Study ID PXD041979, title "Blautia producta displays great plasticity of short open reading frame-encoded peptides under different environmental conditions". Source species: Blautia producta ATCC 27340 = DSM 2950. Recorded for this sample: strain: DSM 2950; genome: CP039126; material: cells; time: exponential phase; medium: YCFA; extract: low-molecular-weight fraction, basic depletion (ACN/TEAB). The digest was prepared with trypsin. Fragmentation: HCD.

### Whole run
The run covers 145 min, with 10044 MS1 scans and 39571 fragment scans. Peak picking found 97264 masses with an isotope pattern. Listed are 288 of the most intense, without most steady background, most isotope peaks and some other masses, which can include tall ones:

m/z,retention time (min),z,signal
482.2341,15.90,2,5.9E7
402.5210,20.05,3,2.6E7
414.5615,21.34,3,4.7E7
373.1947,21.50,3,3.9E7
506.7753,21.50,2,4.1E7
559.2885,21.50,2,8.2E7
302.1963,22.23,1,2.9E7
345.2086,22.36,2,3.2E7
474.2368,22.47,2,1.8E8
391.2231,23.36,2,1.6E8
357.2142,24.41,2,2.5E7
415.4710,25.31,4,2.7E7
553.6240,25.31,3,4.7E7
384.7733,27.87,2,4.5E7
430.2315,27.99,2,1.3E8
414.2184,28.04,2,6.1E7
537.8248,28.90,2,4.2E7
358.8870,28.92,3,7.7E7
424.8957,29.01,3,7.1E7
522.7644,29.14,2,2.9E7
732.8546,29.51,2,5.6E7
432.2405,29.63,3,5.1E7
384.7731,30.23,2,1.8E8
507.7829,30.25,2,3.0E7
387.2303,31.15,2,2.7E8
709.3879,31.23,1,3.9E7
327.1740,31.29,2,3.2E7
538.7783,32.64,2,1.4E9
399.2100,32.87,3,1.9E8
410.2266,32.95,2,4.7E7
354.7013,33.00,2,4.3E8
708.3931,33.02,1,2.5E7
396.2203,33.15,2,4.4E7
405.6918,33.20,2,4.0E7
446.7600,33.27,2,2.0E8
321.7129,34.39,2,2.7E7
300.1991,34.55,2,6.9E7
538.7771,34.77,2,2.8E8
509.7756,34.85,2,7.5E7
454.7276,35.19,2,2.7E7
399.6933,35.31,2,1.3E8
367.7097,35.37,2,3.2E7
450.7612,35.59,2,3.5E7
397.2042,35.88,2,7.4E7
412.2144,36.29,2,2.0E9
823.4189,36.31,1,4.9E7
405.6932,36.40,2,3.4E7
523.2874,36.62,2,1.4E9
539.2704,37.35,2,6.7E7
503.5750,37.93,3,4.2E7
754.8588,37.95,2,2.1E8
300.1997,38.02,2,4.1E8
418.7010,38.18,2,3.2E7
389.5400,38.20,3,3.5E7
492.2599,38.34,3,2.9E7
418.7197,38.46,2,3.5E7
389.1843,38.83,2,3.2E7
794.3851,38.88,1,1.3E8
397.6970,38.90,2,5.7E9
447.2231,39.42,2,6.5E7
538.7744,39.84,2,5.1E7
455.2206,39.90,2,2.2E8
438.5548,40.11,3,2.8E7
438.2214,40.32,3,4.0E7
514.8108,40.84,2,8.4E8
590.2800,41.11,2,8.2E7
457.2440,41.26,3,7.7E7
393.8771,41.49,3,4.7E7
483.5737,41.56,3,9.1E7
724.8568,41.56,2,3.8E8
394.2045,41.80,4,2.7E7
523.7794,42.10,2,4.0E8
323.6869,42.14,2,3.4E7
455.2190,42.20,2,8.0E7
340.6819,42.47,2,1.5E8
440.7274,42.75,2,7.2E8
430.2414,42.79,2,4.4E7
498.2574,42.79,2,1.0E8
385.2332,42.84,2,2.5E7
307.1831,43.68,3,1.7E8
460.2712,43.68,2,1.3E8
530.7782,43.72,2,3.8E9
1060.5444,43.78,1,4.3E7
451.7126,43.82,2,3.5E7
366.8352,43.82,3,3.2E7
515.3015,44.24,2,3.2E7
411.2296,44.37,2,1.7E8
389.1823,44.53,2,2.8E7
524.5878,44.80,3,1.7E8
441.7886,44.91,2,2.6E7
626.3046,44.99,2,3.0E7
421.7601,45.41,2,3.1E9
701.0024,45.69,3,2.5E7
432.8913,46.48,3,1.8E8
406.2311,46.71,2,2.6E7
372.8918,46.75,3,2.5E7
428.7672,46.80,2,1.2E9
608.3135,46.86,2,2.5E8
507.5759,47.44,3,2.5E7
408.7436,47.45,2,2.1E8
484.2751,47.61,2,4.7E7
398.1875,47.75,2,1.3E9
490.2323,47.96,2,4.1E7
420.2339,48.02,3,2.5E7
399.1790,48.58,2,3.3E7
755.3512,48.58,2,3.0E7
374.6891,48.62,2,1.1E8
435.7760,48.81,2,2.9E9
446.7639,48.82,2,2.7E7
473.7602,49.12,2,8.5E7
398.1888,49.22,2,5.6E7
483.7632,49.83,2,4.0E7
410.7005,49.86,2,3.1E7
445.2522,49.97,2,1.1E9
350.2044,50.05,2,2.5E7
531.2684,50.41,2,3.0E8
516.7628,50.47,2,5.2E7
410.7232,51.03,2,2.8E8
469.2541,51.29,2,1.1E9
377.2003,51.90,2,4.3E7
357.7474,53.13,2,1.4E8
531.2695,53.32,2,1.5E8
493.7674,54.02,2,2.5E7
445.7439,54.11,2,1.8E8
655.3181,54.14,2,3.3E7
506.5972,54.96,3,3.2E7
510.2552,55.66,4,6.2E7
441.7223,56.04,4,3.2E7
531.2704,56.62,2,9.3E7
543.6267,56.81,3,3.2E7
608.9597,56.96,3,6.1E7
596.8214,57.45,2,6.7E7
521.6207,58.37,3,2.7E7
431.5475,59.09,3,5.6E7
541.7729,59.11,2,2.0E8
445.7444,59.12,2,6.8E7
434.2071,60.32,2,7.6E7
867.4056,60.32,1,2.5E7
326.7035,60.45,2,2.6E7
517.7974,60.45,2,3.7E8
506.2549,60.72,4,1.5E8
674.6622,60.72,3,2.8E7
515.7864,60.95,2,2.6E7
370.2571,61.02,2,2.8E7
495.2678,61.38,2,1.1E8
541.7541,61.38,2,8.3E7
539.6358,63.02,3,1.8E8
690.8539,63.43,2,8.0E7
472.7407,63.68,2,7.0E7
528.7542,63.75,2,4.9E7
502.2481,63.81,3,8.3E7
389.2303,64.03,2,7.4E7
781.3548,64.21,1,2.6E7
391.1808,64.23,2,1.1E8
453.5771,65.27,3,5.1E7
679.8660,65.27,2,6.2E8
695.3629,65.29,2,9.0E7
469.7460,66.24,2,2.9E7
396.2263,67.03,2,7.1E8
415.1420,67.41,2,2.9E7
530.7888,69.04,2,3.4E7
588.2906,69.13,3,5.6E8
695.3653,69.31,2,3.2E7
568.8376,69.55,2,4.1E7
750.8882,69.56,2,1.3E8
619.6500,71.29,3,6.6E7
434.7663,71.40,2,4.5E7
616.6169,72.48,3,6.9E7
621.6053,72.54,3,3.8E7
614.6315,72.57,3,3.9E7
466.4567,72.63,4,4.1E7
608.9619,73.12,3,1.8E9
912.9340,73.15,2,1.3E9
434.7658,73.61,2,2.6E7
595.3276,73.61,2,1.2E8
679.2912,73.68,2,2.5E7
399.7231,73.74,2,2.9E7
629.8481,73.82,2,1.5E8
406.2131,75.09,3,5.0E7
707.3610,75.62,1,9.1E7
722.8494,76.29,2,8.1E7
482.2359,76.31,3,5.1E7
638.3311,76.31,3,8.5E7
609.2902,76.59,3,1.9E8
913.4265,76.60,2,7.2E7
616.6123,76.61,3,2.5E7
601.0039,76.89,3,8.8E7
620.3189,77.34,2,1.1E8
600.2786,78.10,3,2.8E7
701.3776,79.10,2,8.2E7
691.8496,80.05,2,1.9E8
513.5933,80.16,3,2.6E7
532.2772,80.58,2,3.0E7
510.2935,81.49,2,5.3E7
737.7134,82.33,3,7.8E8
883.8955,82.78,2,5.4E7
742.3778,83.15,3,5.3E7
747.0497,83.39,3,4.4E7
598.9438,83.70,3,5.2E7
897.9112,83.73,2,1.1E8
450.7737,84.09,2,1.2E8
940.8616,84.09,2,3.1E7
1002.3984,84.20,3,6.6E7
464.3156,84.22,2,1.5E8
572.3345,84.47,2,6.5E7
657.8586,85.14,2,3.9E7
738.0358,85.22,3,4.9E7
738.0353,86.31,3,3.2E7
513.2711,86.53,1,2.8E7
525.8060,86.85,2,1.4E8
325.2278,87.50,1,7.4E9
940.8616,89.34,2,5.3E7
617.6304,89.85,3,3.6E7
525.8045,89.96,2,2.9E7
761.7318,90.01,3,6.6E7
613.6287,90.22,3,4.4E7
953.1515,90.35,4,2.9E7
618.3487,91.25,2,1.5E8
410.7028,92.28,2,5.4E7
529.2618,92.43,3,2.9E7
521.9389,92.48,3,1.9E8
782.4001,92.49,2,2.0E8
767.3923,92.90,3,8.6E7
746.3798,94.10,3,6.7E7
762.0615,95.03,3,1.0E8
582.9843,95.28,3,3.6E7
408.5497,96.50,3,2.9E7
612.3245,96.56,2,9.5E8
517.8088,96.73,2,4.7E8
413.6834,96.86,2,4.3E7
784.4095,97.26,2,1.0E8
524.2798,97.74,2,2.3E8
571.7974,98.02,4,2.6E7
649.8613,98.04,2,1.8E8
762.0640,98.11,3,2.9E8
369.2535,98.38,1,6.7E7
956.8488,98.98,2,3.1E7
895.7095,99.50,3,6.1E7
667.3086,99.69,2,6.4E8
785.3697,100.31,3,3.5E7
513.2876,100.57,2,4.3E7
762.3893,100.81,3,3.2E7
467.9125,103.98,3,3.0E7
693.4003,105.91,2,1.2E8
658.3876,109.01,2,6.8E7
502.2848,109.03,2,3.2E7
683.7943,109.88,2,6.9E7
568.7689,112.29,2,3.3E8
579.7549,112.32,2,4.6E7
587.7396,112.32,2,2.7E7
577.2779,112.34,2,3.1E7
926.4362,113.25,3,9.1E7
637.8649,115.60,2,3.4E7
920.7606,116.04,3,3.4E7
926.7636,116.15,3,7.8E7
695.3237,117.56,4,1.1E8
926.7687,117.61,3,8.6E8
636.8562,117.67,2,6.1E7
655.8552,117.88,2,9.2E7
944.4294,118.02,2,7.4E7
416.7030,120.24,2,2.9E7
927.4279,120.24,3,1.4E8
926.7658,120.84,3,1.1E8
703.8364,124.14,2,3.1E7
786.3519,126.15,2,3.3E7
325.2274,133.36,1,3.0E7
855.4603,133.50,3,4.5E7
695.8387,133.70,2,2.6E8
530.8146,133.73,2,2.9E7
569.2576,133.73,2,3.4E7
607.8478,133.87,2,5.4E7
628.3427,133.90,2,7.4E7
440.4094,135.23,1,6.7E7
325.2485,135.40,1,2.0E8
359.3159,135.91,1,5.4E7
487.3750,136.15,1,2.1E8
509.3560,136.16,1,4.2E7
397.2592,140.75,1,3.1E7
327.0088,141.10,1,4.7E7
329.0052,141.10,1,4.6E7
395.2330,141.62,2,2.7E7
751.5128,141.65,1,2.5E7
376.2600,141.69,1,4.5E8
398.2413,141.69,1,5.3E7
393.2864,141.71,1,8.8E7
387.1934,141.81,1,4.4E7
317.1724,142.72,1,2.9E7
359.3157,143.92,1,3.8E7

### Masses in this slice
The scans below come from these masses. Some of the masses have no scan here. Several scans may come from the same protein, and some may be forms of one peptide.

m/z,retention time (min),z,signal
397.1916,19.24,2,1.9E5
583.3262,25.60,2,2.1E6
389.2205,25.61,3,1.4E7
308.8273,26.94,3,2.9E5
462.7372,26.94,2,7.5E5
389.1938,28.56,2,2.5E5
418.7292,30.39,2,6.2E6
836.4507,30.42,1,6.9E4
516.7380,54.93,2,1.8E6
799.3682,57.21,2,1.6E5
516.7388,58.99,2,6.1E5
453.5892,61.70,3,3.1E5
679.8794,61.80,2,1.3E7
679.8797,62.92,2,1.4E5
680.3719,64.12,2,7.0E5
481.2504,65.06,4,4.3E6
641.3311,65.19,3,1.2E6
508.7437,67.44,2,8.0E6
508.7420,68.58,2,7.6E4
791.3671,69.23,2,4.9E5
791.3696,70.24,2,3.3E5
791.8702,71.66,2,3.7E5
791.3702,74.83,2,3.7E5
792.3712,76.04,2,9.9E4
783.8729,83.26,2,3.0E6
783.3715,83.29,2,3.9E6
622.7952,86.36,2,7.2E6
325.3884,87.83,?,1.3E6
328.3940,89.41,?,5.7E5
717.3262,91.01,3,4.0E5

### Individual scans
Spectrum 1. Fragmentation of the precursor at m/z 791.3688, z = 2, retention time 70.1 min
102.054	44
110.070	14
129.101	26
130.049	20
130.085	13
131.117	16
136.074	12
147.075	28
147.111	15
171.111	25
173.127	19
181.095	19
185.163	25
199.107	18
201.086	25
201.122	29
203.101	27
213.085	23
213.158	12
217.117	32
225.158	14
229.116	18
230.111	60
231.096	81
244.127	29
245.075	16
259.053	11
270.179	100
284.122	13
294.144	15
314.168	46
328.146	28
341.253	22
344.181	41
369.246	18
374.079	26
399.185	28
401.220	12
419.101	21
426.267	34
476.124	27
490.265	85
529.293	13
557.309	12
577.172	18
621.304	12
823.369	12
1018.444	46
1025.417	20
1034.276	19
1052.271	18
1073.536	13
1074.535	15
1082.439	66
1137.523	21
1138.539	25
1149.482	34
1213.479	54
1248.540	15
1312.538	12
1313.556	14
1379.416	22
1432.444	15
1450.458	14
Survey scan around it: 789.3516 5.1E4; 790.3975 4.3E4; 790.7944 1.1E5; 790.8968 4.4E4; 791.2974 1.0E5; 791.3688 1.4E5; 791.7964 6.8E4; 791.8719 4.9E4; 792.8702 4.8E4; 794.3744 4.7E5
Assignment: VGIVMGSDSDMPVM[+15.9949]K
Match confidence: 0.99
Also possible: n/a
Identified fragments: a2 (129.10); y1-NH3 (130.09); y1 (147.11); b3 (270.18); y2 (294.14); a4 (341.25); b4 (369.25); int GIVM (401.22); y4-CH4SO (426.27); y4 (490.27); b6 (557.31); y5 (621.30); y7 (823.37); y10-CH4SO (1018.44); y9 (1025.42); y10 (1082.44); y11-CH4SO (1149.48); y11 (1213.48); y12-CH4SO (1248.54); y12 (1312.54)

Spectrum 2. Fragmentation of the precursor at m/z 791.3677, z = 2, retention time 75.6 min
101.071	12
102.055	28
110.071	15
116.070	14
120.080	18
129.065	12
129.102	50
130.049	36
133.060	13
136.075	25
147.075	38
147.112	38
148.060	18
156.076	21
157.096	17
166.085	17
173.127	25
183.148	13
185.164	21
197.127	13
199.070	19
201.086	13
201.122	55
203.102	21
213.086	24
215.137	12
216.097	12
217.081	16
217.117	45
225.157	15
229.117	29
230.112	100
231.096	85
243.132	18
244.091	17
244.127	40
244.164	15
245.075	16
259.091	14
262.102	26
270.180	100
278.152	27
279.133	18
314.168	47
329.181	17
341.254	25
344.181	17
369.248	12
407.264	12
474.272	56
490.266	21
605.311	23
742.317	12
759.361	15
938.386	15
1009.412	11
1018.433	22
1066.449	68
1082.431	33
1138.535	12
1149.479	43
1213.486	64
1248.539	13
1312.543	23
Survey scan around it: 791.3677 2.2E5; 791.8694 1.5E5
The same precursor as scan 1, but 6 min later. A modification may sit on another residue here, which would move the fragments between the two sites. Recurring here: that scan's b3, b4, y1, y11 and y12.
Assignment: VGIVM[+15.9949]GSDSDMPVMK
Match confidence: 0.98
Also possible: n/a
Identified fragments: a2 (129.10); y1 (147.11); b2 (157.10); b3 (270.18); y2 (278.15); a4 (341.25); b4 (369.25); y4 (474.27); y5 (605.31); precursor-CH4SO^2+ (759.36); y10 (1066.45); y11-CH4SO (1149.48); y11 (1213.49); y12 (1312.54)

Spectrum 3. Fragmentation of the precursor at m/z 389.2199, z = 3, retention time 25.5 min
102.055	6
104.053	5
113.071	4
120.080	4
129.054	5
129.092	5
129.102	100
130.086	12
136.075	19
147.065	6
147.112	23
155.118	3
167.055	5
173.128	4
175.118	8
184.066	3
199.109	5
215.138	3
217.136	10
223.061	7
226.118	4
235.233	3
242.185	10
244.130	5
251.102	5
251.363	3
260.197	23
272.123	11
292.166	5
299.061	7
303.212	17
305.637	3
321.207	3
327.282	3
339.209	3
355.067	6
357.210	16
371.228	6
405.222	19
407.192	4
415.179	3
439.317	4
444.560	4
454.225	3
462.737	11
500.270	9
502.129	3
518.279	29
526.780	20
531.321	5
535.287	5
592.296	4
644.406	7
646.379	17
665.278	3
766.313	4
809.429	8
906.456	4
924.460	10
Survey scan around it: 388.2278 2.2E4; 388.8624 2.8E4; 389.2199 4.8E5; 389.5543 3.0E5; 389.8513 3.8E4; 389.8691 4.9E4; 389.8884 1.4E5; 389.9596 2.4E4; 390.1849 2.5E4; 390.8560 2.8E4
Assignment: LKDYKEELK
Match confidence: 0.99
Also possible: n/a
Identified fragments: E immonium (102.06); y1-H2O (129.10); y1-NH3 (130.09); Y immonium (136.08); y1 (147.11); b2 (242.19); int KD (244.13); y2 (260.20); int YK (292.17); b3-H2O (339.21); b3 (357.21); y3-H2O (371.23); y6^2+ (405.22); int KDY (407.19); y7-NH3^2+ (454.23); y7^2+ (462.74); y4-H2O (500.27); y4 (518.28); y8^2+ (526.78); int KDYK (535.29); y5 (646.38); y6 (809.43); b7 (906.46); y7 (924.46)

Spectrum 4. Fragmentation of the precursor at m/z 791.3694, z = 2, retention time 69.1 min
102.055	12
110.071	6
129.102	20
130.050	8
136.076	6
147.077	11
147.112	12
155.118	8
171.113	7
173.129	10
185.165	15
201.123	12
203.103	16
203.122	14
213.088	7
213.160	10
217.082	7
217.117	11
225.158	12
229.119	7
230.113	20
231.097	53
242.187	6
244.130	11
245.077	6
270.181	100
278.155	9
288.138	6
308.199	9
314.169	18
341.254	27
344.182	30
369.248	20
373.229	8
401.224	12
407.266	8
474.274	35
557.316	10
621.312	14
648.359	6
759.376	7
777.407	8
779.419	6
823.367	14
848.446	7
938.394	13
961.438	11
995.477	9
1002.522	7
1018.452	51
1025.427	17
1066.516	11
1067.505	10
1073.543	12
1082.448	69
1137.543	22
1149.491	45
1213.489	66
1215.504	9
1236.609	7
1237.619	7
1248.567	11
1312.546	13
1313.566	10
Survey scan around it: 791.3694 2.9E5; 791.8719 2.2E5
The same precursor as scan 1. A modification may sit on another residue here, which would move the fragments between the two sites. The peaks in common include that scan's b6, y1, y5, y7, y9, y10, y11 and y12.
Assignment: VGIVMGSDSDM[+15.9949]PVMK
Match confidence: 0.99
Also possible: n/a
Identified fragments: a2 (129.10); y1 (147.11); int GI (171.11); int IV-CO (185.17); int IV (213.16); a3 (242.19); b3 (270.18); y2 (278.16); int VMG (288.14); a4 (341.25); b4 (369.25); int GIVM (401.22); y4 (474.27); b6 (557.32); y5 (621.31); b8 (759.38); y7 (823.37); y8 (938.39); b10 (961.44); y10-CH4SO (1018.45); y9 (1025.43); y10 (1082.45); y11-CH4SO (1149.49); y11 (1213.49); y12-CH4SO (1248.57); y12 (1312.55)

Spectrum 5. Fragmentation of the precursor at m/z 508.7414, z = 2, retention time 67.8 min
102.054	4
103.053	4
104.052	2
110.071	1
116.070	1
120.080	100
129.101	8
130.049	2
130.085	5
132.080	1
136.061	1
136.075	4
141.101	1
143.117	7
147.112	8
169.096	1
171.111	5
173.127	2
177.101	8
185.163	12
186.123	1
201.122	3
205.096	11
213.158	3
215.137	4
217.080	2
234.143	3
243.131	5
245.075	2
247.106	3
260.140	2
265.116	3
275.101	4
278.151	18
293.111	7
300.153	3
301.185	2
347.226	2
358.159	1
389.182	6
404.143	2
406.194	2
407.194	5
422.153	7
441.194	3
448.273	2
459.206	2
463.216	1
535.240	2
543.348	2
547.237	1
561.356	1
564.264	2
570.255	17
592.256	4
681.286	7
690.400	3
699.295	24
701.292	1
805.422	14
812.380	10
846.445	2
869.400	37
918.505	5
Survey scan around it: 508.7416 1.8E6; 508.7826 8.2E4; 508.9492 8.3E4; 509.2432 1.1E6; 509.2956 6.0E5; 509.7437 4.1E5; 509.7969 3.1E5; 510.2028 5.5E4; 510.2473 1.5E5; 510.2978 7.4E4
Assignment: FGIEYEMK
Match confidence: 0.99
Also possible: n/a
Identified fragments: E immonium (102.05); M immonium (104.05); F immonium (120.08); y1-H2O (129.10); y1-NH3 (130.09); Y immonium (136.08); int GI-CO (143.12); y1 (147.11); int GI (171.11); a2 (177.10); b2 (205.10); int IE-CO (215.14); int IE (243.13); y2-H2O (260.14); int EY-CO (265.12); int EY-H2O (275.10); y2 (278.15); int EY (293.11); int GIE (300.15); y3-H2O (389.18); int EYE-H2O (404.14); int IEY (406.19); y3 (407.19); int EYE (422.15); int GIEY (463.22); y4 (570.26); y5-H2O (681.29); y5 (699.30); y6 (812.38); y7 (869.40)

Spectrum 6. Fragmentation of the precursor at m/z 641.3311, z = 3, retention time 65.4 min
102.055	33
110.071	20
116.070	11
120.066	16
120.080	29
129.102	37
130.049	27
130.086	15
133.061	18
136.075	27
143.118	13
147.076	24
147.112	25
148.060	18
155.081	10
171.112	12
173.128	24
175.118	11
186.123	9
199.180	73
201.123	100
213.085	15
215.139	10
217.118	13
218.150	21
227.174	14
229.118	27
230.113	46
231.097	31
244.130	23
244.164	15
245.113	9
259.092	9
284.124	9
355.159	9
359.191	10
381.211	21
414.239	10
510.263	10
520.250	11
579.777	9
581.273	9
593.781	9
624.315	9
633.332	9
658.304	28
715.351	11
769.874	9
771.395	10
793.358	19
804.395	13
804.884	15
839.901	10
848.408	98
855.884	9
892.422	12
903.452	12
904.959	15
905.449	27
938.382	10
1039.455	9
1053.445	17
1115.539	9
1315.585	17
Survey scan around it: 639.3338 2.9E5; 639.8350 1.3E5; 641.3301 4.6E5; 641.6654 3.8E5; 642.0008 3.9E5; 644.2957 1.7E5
Assignment: IISAHREPDVFFEYAK
Match confidence: 0.99
Also possible: n/a
Identified fragments: E immonium (102.06); H immonium (110.07); F immonium (120.08); y1-H2O (129.10); y1-NH3 (130.09); Y immonium (136.08); y1 (147.11); a2 (199.18); y2-NH3 (201.12); int PD (213.09); y2 (218.15); b2 (227.17); y3 (381.21); y4 (510.26); b11^2+ (633.33); b13^2+ (771.40); y6 (804.40); y13^2+ (804.88); y14-NH3^2+ (839.90); y14^2+ (848.41); y7 (903.45); y15^2+ (904.96); y9 (1115.54)

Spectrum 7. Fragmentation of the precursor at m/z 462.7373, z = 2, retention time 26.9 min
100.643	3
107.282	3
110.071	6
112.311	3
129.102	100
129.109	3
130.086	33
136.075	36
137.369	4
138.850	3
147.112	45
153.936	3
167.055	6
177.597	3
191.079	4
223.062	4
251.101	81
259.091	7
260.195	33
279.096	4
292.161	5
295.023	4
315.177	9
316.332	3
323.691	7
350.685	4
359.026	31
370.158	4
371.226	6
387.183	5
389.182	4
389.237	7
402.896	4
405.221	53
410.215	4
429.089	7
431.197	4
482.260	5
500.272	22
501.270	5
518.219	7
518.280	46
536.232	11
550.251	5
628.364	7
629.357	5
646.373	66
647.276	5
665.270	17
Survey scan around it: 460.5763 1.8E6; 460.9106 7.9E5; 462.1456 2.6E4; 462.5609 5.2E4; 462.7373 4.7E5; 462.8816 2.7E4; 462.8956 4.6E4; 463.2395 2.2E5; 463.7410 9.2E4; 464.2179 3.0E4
Compared with scan 3, the neutral mass is about 241.18 Da lighter. Recurring here: scan 3's y1, y2, y4, y5 and y6^2+. Moved by the same mass: scan 3's b7 to 665.27 (b5 here).
Assignment: DYKEELK
Match confidence: 0.99
Also possible: n/a
Identified fragments: y1-H2O (129.10); y1-NH3 (130.09); Y immonium (136.08); y1 (147.11); a2 (251.10); int EE (259.09); y2 (260.20); b2 (279.10); int YK (292.16); y5-NH3^2+ (315.18); y5^2+ (323.69); y3-H2O (371.23); int KEE (387.18); b3-H2O (389.18); y3 (389.24); y6^2+ (405.22); y4-H2O (500.27); b4-H2O (518.22); y4 (518.28); b4 (536.23); int YKEE (550.25); y5-H2O (628.36); y5 (646.37); b5 (665.27)

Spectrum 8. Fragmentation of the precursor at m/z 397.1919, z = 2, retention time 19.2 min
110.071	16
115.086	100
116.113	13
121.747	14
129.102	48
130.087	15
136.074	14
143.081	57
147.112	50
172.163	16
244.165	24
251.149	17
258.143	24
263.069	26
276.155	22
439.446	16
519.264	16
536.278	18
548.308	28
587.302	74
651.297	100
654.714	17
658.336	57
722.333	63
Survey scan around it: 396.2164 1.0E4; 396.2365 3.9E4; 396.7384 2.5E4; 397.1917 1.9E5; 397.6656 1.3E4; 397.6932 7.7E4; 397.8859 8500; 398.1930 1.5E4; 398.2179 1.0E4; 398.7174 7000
Assignment: AADM[+15.9949]LEK
Match confidence: 0.99
Also possible: n/a
Identified fragments: a2 (115.09); y1-H2O (129.10); y1-NH3 (130.09); b2 (143.08); y1 (147.11); y2-H2O (258.14); int DM[+15.9949] (263.07); y2 (276.16); y4 (536.28); y5-CH4SO (587.30); y5 (651.30); y6-CH4SO (658.34); y6 (722.33)

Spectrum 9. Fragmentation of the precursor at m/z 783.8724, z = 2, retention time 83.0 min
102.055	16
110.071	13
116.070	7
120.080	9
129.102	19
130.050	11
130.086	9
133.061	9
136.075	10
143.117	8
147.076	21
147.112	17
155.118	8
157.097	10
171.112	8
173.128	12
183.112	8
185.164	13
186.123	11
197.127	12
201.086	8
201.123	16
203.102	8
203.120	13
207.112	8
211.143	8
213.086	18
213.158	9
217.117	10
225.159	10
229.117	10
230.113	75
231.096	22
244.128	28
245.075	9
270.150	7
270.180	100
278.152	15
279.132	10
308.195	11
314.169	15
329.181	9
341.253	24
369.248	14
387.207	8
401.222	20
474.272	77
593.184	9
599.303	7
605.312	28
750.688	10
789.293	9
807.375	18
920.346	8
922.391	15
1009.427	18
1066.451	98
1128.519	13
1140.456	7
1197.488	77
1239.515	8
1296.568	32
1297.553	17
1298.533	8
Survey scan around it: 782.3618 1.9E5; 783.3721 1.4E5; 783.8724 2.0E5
Assignment: VGIVMGSDSDMPVMK picked at isotope +1
Match confidence: 0.99
Also possible: n/a
Identified fragments: a2 (129.10); y1-NH3 (130.09); int GI-CO (143.12); y1 (147.11); b2 (157.10); int GI (171.11); int IV-CO (185.16); int PV (197.13); int IV (213.16); b3 (270.18); y2 (278.15); a4 (341.25); b4 (369.25); int GIVM (401.22); y4 (474.27); y5 (605.31); y7 (807.38); y8 (922.39); y9 (1009.43); y10 (1066.45); y11 (1197.49); y12 (1296.57)

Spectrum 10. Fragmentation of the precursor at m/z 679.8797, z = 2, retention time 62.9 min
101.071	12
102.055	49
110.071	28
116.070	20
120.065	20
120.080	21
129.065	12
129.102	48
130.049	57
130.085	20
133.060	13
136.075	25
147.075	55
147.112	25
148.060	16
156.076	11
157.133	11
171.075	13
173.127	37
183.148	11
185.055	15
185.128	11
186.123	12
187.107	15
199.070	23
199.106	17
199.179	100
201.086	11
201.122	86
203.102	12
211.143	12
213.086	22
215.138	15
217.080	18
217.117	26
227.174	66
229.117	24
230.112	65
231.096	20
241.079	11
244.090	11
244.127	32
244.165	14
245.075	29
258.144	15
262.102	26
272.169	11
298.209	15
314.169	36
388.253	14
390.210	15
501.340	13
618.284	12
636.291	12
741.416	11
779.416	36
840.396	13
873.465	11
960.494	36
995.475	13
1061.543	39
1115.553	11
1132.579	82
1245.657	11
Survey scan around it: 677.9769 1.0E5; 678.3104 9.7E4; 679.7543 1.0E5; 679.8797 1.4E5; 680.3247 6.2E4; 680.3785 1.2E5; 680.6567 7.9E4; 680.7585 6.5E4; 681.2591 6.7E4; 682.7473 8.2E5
Assignment: ILATSDQELLQK
Match confidence: 0.99
Also possible: n/a
Identified fragments: Q immonium (101.07); E immonium (102.06); y1-H2O (129.10); y1-NH3 (130.09); y1 (147.11); a2 (199.18); b2 (227.17); y2-NH3 (258.14); b3 (298.21); y3 (388.25); y4 (501.34); y6-NH3 (741.42); y7 (873.47); y8 (960.49); y9 (1061.54); y10-NH3 (1115.55); y10 (1132.58); y11 (1245.66)

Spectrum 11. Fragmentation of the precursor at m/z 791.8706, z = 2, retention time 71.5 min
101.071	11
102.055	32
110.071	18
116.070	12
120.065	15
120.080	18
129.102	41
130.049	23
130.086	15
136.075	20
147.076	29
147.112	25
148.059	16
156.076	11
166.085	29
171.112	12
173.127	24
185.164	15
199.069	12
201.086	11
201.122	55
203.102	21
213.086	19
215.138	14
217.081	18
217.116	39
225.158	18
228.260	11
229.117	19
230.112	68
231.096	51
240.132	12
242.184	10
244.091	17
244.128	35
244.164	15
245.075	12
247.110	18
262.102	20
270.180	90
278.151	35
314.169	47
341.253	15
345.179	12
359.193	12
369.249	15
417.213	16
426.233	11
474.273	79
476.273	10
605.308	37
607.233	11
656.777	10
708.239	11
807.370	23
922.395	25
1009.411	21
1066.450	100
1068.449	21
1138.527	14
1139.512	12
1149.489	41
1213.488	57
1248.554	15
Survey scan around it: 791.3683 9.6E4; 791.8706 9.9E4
Assignment: VGIVM[+15.9949]GSDSDMPVMK picked at isotope +1
Match confidence: 0.99
Also possible: n/a
Identified fragments: a2 (129.10); y1-NH3 (130.09); y1 (147.11); a3 (242.18); b3 (270.18); y2 (278.15); a4 (341.25); b4 (369.25); int GIVM[+15.9949] (417.21); y4 (474.27); y5 (605.31); y12^2+ (656.78); y7 (807.37); y8 (922.40); y10 (1066.45); y11-CH4SO (1149.49); y11 (1213.49); y12-CH4SO (1248.55)

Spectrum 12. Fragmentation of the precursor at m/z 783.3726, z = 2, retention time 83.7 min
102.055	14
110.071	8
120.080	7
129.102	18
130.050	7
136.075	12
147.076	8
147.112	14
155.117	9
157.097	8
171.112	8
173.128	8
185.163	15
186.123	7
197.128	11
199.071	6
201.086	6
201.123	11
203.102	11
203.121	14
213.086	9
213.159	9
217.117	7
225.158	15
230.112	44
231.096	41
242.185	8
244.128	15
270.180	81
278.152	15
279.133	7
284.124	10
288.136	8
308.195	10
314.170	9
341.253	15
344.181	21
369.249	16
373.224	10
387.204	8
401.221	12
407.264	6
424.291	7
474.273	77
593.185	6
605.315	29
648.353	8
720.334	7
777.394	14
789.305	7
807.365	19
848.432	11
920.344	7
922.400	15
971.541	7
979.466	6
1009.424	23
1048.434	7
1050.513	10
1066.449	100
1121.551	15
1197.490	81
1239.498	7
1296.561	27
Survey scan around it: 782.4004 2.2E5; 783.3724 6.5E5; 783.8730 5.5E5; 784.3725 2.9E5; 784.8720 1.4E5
Compared with scan 2, this peptide measures about 15.99 Da lighter. Shared peaks include scan 2's b2, b3, b4, y1, y2, y4, y5 and y10. Shifted by that mass: scan 2's y11 to 1197.49, y12 to 1296.56.
Assignment: VGIVMGSDSDMPVMK
Match confidence: 0.99
Also possible: n/a
Identified fragments: a2 (129.10); y1 (147.11); b2 (157.10); int GI (171.11); int IV-CO (185.16); int PV (197.13); int IV (213.16); a3 (242.19); b3 (270.18); y2 (278.15); int VMG (288.14); a4 (341.25); b4 (369.25); int GIVM (401.22); y4 (474.27); y5 (605.32); y6 (720.33); y7 (807.37); y8 (922.40); y9 (1009.42); y10-H2O (1048.43); y10 (1066.45); y11 (1197.49); y12 (1296.56)

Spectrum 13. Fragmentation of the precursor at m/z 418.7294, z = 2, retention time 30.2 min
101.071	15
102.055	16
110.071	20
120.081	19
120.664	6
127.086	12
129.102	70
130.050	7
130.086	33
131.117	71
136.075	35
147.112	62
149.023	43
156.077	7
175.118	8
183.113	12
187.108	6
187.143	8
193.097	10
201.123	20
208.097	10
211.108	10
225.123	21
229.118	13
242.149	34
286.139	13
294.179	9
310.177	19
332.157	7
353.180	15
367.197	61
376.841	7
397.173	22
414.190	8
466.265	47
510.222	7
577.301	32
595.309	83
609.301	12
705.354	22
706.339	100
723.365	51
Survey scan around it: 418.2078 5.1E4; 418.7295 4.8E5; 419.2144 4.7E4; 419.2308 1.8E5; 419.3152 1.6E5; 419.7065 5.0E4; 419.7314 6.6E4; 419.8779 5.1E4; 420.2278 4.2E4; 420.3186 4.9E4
Assignment: LQEVGYK
Match confidence: 0.99
Also possible: n/a
Identified fragments: Q immonium (101.07); E immonium (102.06); y1-H2O (129.10); y1-NH3 (130.09); Y immonium (136.08); y1 (147.11); int EV-CO (201.12); int EV-H2O (211.11); b2-NH3 (225.12); int EV (229.12); b2 (242.15); int EVG (286.14); y2 (310.18); b3-H2O (353.18); y3 (367.20); y4 (466.27); y5-H2O (577.30); y5 (595.31); y6-H2O (705.35); y6-NH3 (706.34); y6 (723.37)

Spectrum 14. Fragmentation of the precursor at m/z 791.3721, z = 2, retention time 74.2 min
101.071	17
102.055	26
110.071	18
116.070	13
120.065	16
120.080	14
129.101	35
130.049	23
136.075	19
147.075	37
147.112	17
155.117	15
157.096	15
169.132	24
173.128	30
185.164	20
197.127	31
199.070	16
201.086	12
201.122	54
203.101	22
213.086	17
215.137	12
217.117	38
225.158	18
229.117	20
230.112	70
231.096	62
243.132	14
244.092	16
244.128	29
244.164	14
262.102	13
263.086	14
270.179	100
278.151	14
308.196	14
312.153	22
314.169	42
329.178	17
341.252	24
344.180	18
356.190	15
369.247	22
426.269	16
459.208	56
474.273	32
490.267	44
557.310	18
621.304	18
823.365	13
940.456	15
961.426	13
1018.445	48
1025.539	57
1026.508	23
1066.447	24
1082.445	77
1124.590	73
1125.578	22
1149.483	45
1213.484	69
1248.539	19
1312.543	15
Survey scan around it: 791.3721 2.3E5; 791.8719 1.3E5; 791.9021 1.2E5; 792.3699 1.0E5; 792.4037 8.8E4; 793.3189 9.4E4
Same precursor as scan 4, but 5 min later. Shared peaks include that scan's y1, y2, y4, y5, y7, y10, y11 and y12.
Assignment: VGIVMGSDSDM[+15.9949]PVMK
Match confidence: 0.70
Also possible: VGIVMGSDSDMPVM[+15.9949]K - 0.30
Too few site-determining ions to place the modification firmly.
Identified fragments, taking the likeliest candidate: a2 (129.10); y1 (147.11); b2 (157.10); b3 (270.18); y2 (278.15); a4 (341.25); b4 (369.25); y4 (474.27); b6 (557.31); y5 (621.30); y7 (823.37); b10 (961.43); y10-CH4SO (1018.45); y10 (1082.45); y11-CH4SO (1149.48); y11 (1213.48); y12 (1312.54)

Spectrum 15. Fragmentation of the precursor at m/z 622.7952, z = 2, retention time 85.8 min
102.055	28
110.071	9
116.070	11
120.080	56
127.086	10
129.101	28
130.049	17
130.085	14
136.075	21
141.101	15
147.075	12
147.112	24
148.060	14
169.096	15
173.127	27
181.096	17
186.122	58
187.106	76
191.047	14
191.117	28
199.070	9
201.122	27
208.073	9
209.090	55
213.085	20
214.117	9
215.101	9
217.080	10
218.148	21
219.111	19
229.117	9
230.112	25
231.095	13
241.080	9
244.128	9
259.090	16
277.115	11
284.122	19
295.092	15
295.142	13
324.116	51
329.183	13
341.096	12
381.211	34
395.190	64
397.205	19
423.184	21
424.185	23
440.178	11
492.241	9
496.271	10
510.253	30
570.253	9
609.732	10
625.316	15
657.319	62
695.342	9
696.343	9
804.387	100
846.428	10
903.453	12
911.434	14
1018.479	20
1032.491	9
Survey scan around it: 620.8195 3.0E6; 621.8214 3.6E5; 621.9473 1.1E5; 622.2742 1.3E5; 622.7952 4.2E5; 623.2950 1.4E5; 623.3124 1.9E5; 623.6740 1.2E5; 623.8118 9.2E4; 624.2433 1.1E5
Compared with scan 6, this peptide measures about 677.40 Da lighter. Recurring here: that scan's y1, y2, y3, y4, y6 and y7.
Assignment: EPDVFFEYAK
Match confidence: 0.99
Also possible: n/a
Identified fragments: a1 (102.06); F immonium (120.08); y1-H2O (129.10); y1-NH3 (130.09); Y immonium (136.08); y1 (147.11); int DV-CO (187.11); y2-NH3 (201.12); b2-H2O (209.09); int PD (213.09); int DV (215.10); y2 (218.15); int FE (277.12); int FF (295.14); b3-H2O (324.12); y3 (381.21); b4-H2O (423.18); int FFE (424.19); int FEY (440.18); y4-H2O (492.24); y4 (510.25); b5-H2O (570.25); y5 (657.32); y6 (804.39); y7 (903.45); y8 (1018.48)

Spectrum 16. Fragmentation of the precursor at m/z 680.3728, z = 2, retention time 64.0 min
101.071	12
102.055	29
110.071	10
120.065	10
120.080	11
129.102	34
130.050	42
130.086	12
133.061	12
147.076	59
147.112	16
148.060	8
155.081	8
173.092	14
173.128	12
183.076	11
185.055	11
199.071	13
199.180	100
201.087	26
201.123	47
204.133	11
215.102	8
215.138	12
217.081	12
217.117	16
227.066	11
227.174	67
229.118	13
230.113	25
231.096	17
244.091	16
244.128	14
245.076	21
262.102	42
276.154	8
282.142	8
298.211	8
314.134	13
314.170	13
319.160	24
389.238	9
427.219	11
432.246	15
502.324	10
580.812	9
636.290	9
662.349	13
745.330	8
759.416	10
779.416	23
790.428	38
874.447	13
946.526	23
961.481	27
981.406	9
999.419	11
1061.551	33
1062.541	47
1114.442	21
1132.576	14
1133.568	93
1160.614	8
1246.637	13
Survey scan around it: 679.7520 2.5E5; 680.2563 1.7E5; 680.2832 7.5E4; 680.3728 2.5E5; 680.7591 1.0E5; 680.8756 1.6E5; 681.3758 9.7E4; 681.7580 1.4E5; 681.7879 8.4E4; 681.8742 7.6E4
Compared with scan 10, the neutral mass is about 0.99 Da heavier. The peaks in common include scan 10's b2, b3 and y1. Shifted by that mass: that scan's y3 to 389.24, y4 to 502.32, y7 to 874.45, y8 to 961.48, y9 to 1062.54.
Assignment: ILATSDQELLQ[+0.9840]K
Match confidence: 0.99
Also possible: n/a
Identified fragments: Q immonium (101.07); E immonium (102.06); y1-H2O (129.10); y1-NH3 (130.09); y1 (147.11); a2 (199.18); b2 (227.17); y2 (276.15); b3 (298.21); y3 (389.24); y4 (502.32); y6 (759.42); y7 (874.45); y8 (961.48); y9 (1062.54); y10 (1133.57); y11 (1246.64)

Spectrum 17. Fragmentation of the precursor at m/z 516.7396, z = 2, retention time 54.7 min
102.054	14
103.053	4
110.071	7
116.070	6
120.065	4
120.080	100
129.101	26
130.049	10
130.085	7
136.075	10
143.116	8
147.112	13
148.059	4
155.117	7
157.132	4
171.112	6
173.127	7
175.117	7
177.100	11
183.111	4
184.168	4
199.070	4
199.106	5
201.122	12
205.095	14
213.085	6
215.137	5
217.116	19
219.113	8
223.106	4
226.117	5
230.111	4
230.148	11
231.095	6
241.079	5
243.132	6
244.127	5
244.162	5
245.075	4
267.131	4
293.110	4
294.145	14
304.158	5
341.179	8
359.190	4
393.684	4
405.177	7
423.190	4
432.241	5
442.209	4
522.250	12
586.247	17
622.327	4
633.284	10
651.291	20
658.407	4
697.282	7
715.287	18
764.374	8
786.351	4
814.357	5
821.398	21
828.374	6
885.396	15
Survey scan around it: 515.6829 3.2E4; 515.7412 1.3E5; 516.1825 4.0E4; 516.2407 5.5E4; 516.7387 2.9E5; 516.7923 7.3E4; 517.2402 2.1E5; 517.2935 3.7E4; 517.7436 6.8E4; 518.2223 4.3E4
Against scan 5, this peptide measures about 16.00 Da heavier. The peaks in common include scan 5's b2 and y1. Shifted by that mass: scan 5's y2 to 294.15, y3 to 423.19, y4 to 586.25, y5 to 715.29, y6 to 828.37.
Assignment: FGIEYEM[+15.9949]K
Match confidence: 0.99
Also possible: n/a
Identified fragments: E immonium (102.05); F immonium (120.08); y1-H2O (129.10); y1-NH3 (130.09); Y immonium (136.08); int GI-CO (143.12); y1 (147.11); int GI (171.11); a2 (177.10); b2 (205.10); int IE-CO (215.14); y2-CH4SO (230.15); int IE (243.13); int EY (293.11); y2 (294.15); y3-CH4SO (359.19); y3-H2O (405.18); y3 (423.19); y4-CH4SO (522.25); y4 (586.25); y5-CH4SO (651.29); y5-H2O (697.28); y5 (715.29); y6-CH4SO (764.37); y7-CH4SO (821.40); y6 (828.37); y7 (885.40)

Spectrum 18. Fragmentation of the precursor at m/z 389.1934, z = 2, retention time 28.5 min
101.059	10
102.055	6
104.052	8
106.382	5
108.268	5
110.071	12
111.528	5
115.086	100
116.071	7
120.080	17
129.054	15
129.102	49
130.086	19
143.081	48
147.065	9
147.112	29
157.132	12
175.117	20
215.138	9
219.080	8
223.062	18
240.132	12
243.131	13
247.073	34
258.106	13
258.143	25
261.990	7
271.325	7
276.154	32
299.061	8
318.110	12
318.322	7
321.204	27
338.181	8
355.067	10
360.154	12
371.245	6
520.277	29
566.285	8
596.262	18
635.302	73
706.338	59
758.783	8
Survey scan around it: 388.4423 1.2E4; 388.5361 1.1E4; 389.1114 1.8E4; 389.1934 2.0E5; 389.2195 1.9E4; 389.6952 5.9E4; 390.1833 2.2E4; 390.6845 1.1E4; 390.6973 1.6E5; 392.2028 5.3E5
Against scan 8, the neutral mass is about 16.00 Da lighter. The peaks in common include that scan's b2, y1 and y2. Moved by the same mass: scan 8's y4 to 520.28, y5 to 635.30, y6 to 706.34.
Assignment: AADMLEK
Match confidence: 0.98
Also possible: n/a
Identified fragments: E immonium (102.06); M immonium (104.05); a2 (115.09); y1-H2O (129.10); y1-NH3 (130.09); b2 (143.08); y1 (147.11); int LE-CO (215.14); int DM-CO (219.08); int LE (243.13); int DM (247.07); b3 (258.11); y2-H2O (258.14); y2 (276.15); int ADM (318.11); int DML (360.15); y4 (520.28); y5 (635.30); y6 (706.34)

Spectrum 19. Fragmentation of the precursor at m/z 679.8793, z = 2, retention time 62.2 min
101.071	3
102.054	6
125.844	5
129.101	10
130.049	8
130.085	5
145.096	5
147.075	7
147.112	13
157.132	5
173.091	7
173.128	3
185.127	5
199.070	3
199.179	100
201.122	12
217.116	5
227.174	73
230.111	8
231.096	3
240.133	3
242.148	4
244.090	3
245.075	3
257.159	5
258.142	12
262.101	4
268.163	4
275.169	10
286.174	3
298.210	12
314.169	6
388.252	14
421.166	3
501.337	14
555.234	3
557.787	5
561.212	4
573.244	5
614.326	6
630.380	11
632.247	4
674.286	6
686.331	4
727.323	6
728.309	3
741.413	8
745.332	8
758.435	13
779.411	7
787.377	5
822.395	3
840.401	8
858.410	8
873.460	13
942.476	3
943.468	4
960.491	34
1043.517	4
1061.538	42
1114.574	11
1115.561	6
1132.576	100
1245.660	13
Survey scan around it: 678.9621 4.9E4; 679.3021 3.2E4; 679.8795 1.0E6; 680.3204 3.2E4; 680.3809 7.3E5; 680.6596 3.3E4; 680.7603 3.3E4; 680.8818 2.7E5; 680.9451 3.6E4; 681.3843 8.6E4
The same precursor as scan 10. Recurring here: that scan's y1, y3, y4, y7, y8, y9, y10 and y11.
Assignment: ILATSDQELLQK
Match confidence: 0.99
Also possible: n/a
Identified fragments: Q immonium (101.07); E immonium (102.05); y1-H2O (129.10); y1-NH3 (130.09); int AT-CO (145.10); y1 (147.11); int LA-CO (157.13); int AT (173.09); int LA (185.13); a2 (199.18); b2 (227.17); int LQ (242.15); int DQ (244.09); y2-H2O (257.16); y2-NH3 (258.14); int LAT-H2O (268.16); y2 (275.17); int LAT (286.17); b3 (298.21); y3 (388.25); y4 (501.34); y10-H2O^2+ (557.79); y11-H2O^2+ (614.33); y5 (630.38); y6-NH3 (741.41); y6 (758.44); b8-H2O (840.40); b8 (858.41); y7 (873.46); y8-H2O (942.48); y8-NH3 (943.47); y8 (960.49); y9 (1061.54); y10-H2O (1114.57); y10 (1132.58); y11 (1245.66)

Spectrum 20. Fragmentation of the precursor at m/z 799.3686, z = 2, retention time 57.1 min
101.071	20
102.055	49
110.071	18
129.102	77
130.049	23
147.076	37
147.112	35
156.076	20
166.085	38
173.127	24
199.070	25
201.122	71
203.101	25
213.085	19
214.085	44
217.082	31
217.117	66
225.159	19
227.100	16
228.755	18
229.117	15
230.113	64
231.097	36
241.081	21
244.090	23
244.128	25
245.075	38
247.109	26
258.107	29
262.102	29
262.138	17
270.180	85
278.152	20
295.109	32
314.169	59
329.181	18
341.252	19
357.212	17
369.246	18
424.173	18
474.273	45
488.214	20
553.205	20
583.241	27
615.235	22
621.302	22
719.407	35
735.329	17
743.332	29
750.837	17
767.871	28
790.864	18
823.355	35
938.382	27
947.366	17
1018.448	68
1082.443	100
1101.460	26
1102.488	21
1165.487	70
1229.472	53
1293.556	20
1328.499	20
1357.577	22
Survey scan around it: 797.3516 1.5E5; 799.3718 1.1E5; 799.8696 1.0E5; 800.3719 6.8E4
Relative to scan 4, the neutral mass is about 16.00 Da heavier. Recurring here: that scan's b4, y1, y2, y4, y5, y7, y8 and y10. Shifted by that mass: scan 4's y11 to 1229.47.
Assignment: VGIVM[+15.9949]GSDSDM[+15.9949]PVMK
Match confidence: 0.99
Also possible: n/a
Identified fragments: a2 (129.10); y1 (147.11); b3 (270.18); y2 (278.15); a4 (341.25); b4 (369.25); y4 (474.27); y11-CH4SO^2+ (583.24); y11^2+ (615.24); y5 (621.30); precursor-NH3^2+ (790.86); y7 (823.36); y8 (938.38); y10-CH4SO (1018.45); y10 (1082.44); y11 (1229.47)

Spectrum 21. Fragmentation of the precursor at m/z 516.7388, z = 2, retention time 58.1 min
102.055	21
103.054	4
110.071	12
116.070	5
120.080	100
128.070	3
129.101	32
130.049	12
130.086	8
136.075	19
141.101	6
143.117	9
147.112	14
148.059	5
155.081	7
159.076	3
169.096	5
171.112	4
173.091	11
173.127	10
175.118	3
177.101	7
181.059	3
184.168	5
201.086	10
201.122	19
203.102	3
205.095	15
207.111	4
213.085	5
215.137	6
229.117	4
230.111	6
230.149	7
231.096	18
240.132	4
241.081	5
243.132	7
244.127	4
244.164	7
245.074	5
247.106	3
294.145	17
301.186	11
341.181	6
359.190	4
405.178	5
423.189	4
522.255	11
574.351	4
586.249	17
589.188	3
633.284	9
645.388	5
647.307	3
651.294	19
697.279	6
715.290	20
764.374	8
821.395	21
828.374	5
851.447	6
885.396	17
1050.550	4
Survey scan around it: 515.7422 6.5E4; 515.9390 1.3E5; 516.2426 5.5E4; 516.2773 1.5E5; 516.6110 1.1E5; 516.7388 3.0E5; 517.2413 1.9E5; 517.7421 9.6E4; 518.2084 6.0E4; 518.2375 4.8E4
The same precursor as scan 17, but 3 min later. Recurring here: that scan's b2, y1, y2, y3, y4, y5, y6 and y7.
Assignment: FGIEYEM[+15.9949]K
Match confidence: 0.99
Also possible: n/a
Identified fragments: E immonium (102.06); F immonium (120.08); y1-H2O (129.10); y1-NH3 (130.09); Y immonium (136.08); y1 (147.11); a2 (177.10); b2 (205.10); y2-CH4SO (230.15); y2 (294.15); y3-CH4SO (359.19); y3-H2O (405.18); y3 (423.19); y4-CH4SO (522.26); y4 (586.25); y5-CH4SO (651.29); y5-H2O (697.28); y5 (715.29); y6-CH4SO (764.37); y7-CH4SO (821.40); y6 (828.37); y7 (885.40)

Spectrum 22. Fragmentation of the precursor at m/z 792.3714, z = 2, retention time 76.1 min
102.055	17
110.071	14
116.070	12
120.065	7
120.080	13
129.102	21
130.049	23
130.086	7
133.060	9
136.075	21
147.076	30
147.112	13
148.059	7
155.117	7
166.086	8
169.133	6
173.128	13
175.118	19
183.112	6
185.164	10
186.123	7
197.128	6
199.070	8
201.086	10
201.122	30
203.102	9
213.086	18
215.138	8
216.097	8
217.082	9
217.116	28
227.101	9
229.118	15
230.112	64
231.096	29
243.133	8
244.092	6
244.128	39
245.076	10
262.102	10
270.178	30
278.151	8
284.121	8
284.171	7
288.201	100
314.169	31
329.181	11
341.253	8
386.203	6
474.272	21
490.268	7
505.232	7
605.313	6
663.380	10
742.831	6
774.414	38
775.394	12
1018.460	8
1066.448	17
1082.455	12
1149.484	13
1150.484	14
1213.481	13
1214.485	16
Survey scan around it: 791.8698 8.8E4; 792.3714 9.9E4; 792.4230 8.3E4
Assignment: VGIVM[+15.9949]GSDSDMPVMK picked at isotope +2
Match confidence: 0.90
Also possible: n/a
Identified fragments: a2 (129.10); y1-NH3 (130.09); y1 (147.11); b3 (270.18); y2 (278.15); y4 (474.27); y5 (605.31); y10 (1066.45); y11-CH4SO (1149.48); y11-CH4SO isotope (1150.48); y11 (1213.48); y11 isotope (1214.49)

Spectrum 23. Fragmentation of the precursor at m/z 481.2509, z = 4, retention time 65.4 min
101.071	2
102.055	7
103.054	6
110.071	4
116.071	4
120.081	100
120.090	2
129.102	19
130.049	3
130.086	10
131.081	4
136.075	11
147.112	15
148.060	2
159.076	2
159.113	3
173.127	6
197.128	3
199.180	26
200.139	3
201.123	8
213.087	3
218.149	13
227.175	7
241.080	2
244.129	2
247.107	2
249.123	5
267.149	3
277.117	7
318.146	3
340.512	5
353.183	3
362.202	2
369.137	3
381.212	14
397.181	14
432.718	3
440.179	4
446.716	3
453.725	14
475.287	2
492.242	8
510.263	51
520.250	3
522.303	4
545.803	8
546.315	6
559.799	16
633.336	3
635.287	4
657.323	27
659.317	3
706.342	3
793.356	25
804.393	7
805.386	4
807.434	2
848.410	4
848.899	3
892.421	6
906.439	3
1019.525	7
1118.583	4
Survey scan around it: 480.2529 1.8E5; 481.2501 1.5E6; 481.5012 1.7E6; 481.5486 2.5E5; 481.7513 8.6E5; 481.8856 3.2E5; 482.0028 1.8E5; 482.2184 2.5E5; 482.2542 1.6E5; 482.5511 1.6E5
The same neutral mass as scan 6, in a different charge state and at about the same time. Recurring here: that scan's b2, b11^2+, y1, y2, y3, y6 and y14^2+.
Assignment: IISAHREPDVFFEYAK
Match confidence: 0.99
Also possible: n/a
Identified fragments: E immonium (102.06); H immonium (110.07); F immonium (120.08); y1-H2O (129.10); y1-NH3 (130.09); int SA-CO (131.08); Y immonium (136.08); y1 (147.11); int SA (159.08); a2 (199.18); y2-H2O (200.14); y2-NH3 (201.12); int PD (213.09); y2 (218.15); b2 (227.18); int FE-CO (249.12); int FE (277.12); b9^3+ (340.51); y3 (381.21); int FEY (440.18); y4-H2O (492.24); b5 (522.30); b10^2+ (559.80); b11^2+ (633.34); y5 (657.32); y6 (804.39); y14^2+ (848.41); b9 (1019.53); b10 (1118.58)

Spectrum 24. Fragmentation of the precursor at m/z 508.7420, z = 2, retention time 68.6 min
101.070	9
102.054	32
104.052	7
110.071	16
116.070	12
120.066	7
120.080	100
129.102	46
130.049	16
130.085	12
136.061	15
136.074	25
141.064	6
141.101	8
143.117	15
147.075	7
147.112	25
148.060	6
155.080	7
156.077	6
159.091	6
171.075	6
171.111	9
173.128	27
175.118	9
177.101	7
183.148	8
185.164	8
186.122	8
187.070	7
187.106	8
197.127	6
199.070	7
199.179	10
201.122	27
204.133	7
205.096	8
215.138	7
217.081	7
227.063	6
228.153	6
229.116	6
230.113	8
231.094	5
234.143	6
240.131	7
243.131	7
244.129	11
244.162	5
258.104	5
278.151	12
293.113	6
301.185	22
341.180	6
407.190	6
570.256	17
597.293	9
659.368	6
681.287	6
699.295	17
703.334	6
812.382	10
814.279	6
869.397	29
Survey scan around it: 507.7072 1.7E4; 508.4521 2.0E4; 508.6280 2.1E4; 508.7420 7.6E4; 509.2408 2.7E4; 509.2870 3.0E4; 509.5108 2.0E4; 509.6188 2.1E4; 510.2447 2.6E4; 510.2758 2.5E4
Same precursor as scan 5. Shared peaks include scan 5's b2, y1, y2, y3, y4, y5, y6 and y7.
Assignment: FGIEYEMK
Match confidence: 0.99
Also possible: n/a
Identified fragments: E immonium (102.05); M immonium (104.05); F immonium (120.08); y1-H2O (129.10); y1-NH3 (130.09); Y immonium (136.07); y1 (147.11); a2 (177.10); b2 (205.10); y2 (278.15); y3 (407.19); y4 (570.26); y5-H2O (681.29); y5 (699.30); y6 (812.38); y7 (869.40)

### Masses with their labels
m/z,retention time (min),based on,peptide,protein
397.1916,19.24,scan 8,AADM[+15.9949]LEK,purE
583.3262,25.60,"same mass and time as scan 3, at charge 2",LKDYKEELK,purE
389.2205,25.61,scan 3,LKDYKEELK,purE
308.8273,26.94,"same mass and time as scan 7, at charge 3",DYKEELK,purE
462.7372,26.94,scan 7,DYKEELK,purE
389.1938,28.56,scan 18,AADMLEK,purE
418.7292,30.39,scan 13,LQEVGYK,purE
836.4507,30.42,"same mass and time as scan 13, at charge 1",LQEVGYK,purE
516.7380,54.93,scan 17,FGIEYEM[+15.9949]K,purE
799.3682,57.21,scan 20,VGIVM[+15.9949]GSDSDM[+15.9949]PVMK,purE
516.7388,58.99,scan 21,FGIEYEM[+15.9949]K,purE
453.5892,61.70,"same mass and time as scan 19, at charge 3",ILATSDQELLQK,purE
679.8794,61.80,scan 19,ILATSDQELLQK,purE
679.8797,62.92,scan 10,ILATSDQELLQK,purE
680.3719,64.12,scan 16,ILATSDQELLQ[+0.9840]K,purE
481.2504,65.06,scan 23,IISAHREPDVFFEYAK,purE
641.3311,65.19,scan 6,IISAHREPDVFFEYAK,purE
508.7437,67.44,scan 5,FGIEYEMK,purE
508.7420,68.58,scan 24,FGIEYEMK,purE
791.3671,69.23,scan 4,VGIVMGSDSDM[+15.9949]PVMK,purE
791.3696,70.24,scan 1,VGIVMGSDSDMPVM[+15.9949]K,purE
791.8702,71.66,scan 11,VGIVM[+15.9949]GSDSDMPVMK picked at isotope +1,purE
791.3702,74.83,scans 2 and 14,VGIVM[+15.9949]GSDSDMPVMK,purE
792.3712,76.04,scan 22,VGIVM[+15.9949]GSDSDMPVMK picked at isotope +2,purE
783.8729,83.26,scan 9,VGIVMGSDSDMPVMK picked at isotope +1,purE
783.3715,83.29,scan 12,VGIVMGSDSDMPVMK,purE
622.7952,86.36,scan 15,EPDVFFEYAK,purE
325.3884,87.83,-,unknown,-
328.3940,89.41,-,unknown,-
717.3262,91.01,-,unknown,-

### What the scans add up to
- Scans 1, 2, 3, 4, 5, 6, 7, 8, 9, 10, 11, 12, 13, 14, 15, 16, 17, 18, 19, 20, 21, 22, 23 and 24: 9 peptides of N5-carboxyaminoimidazole ribonucleotide mutase (purE, A0ABX6J5P3). These scans cover residues 4-18, 20-50, 128-148 and 158-164 of its 166 residues.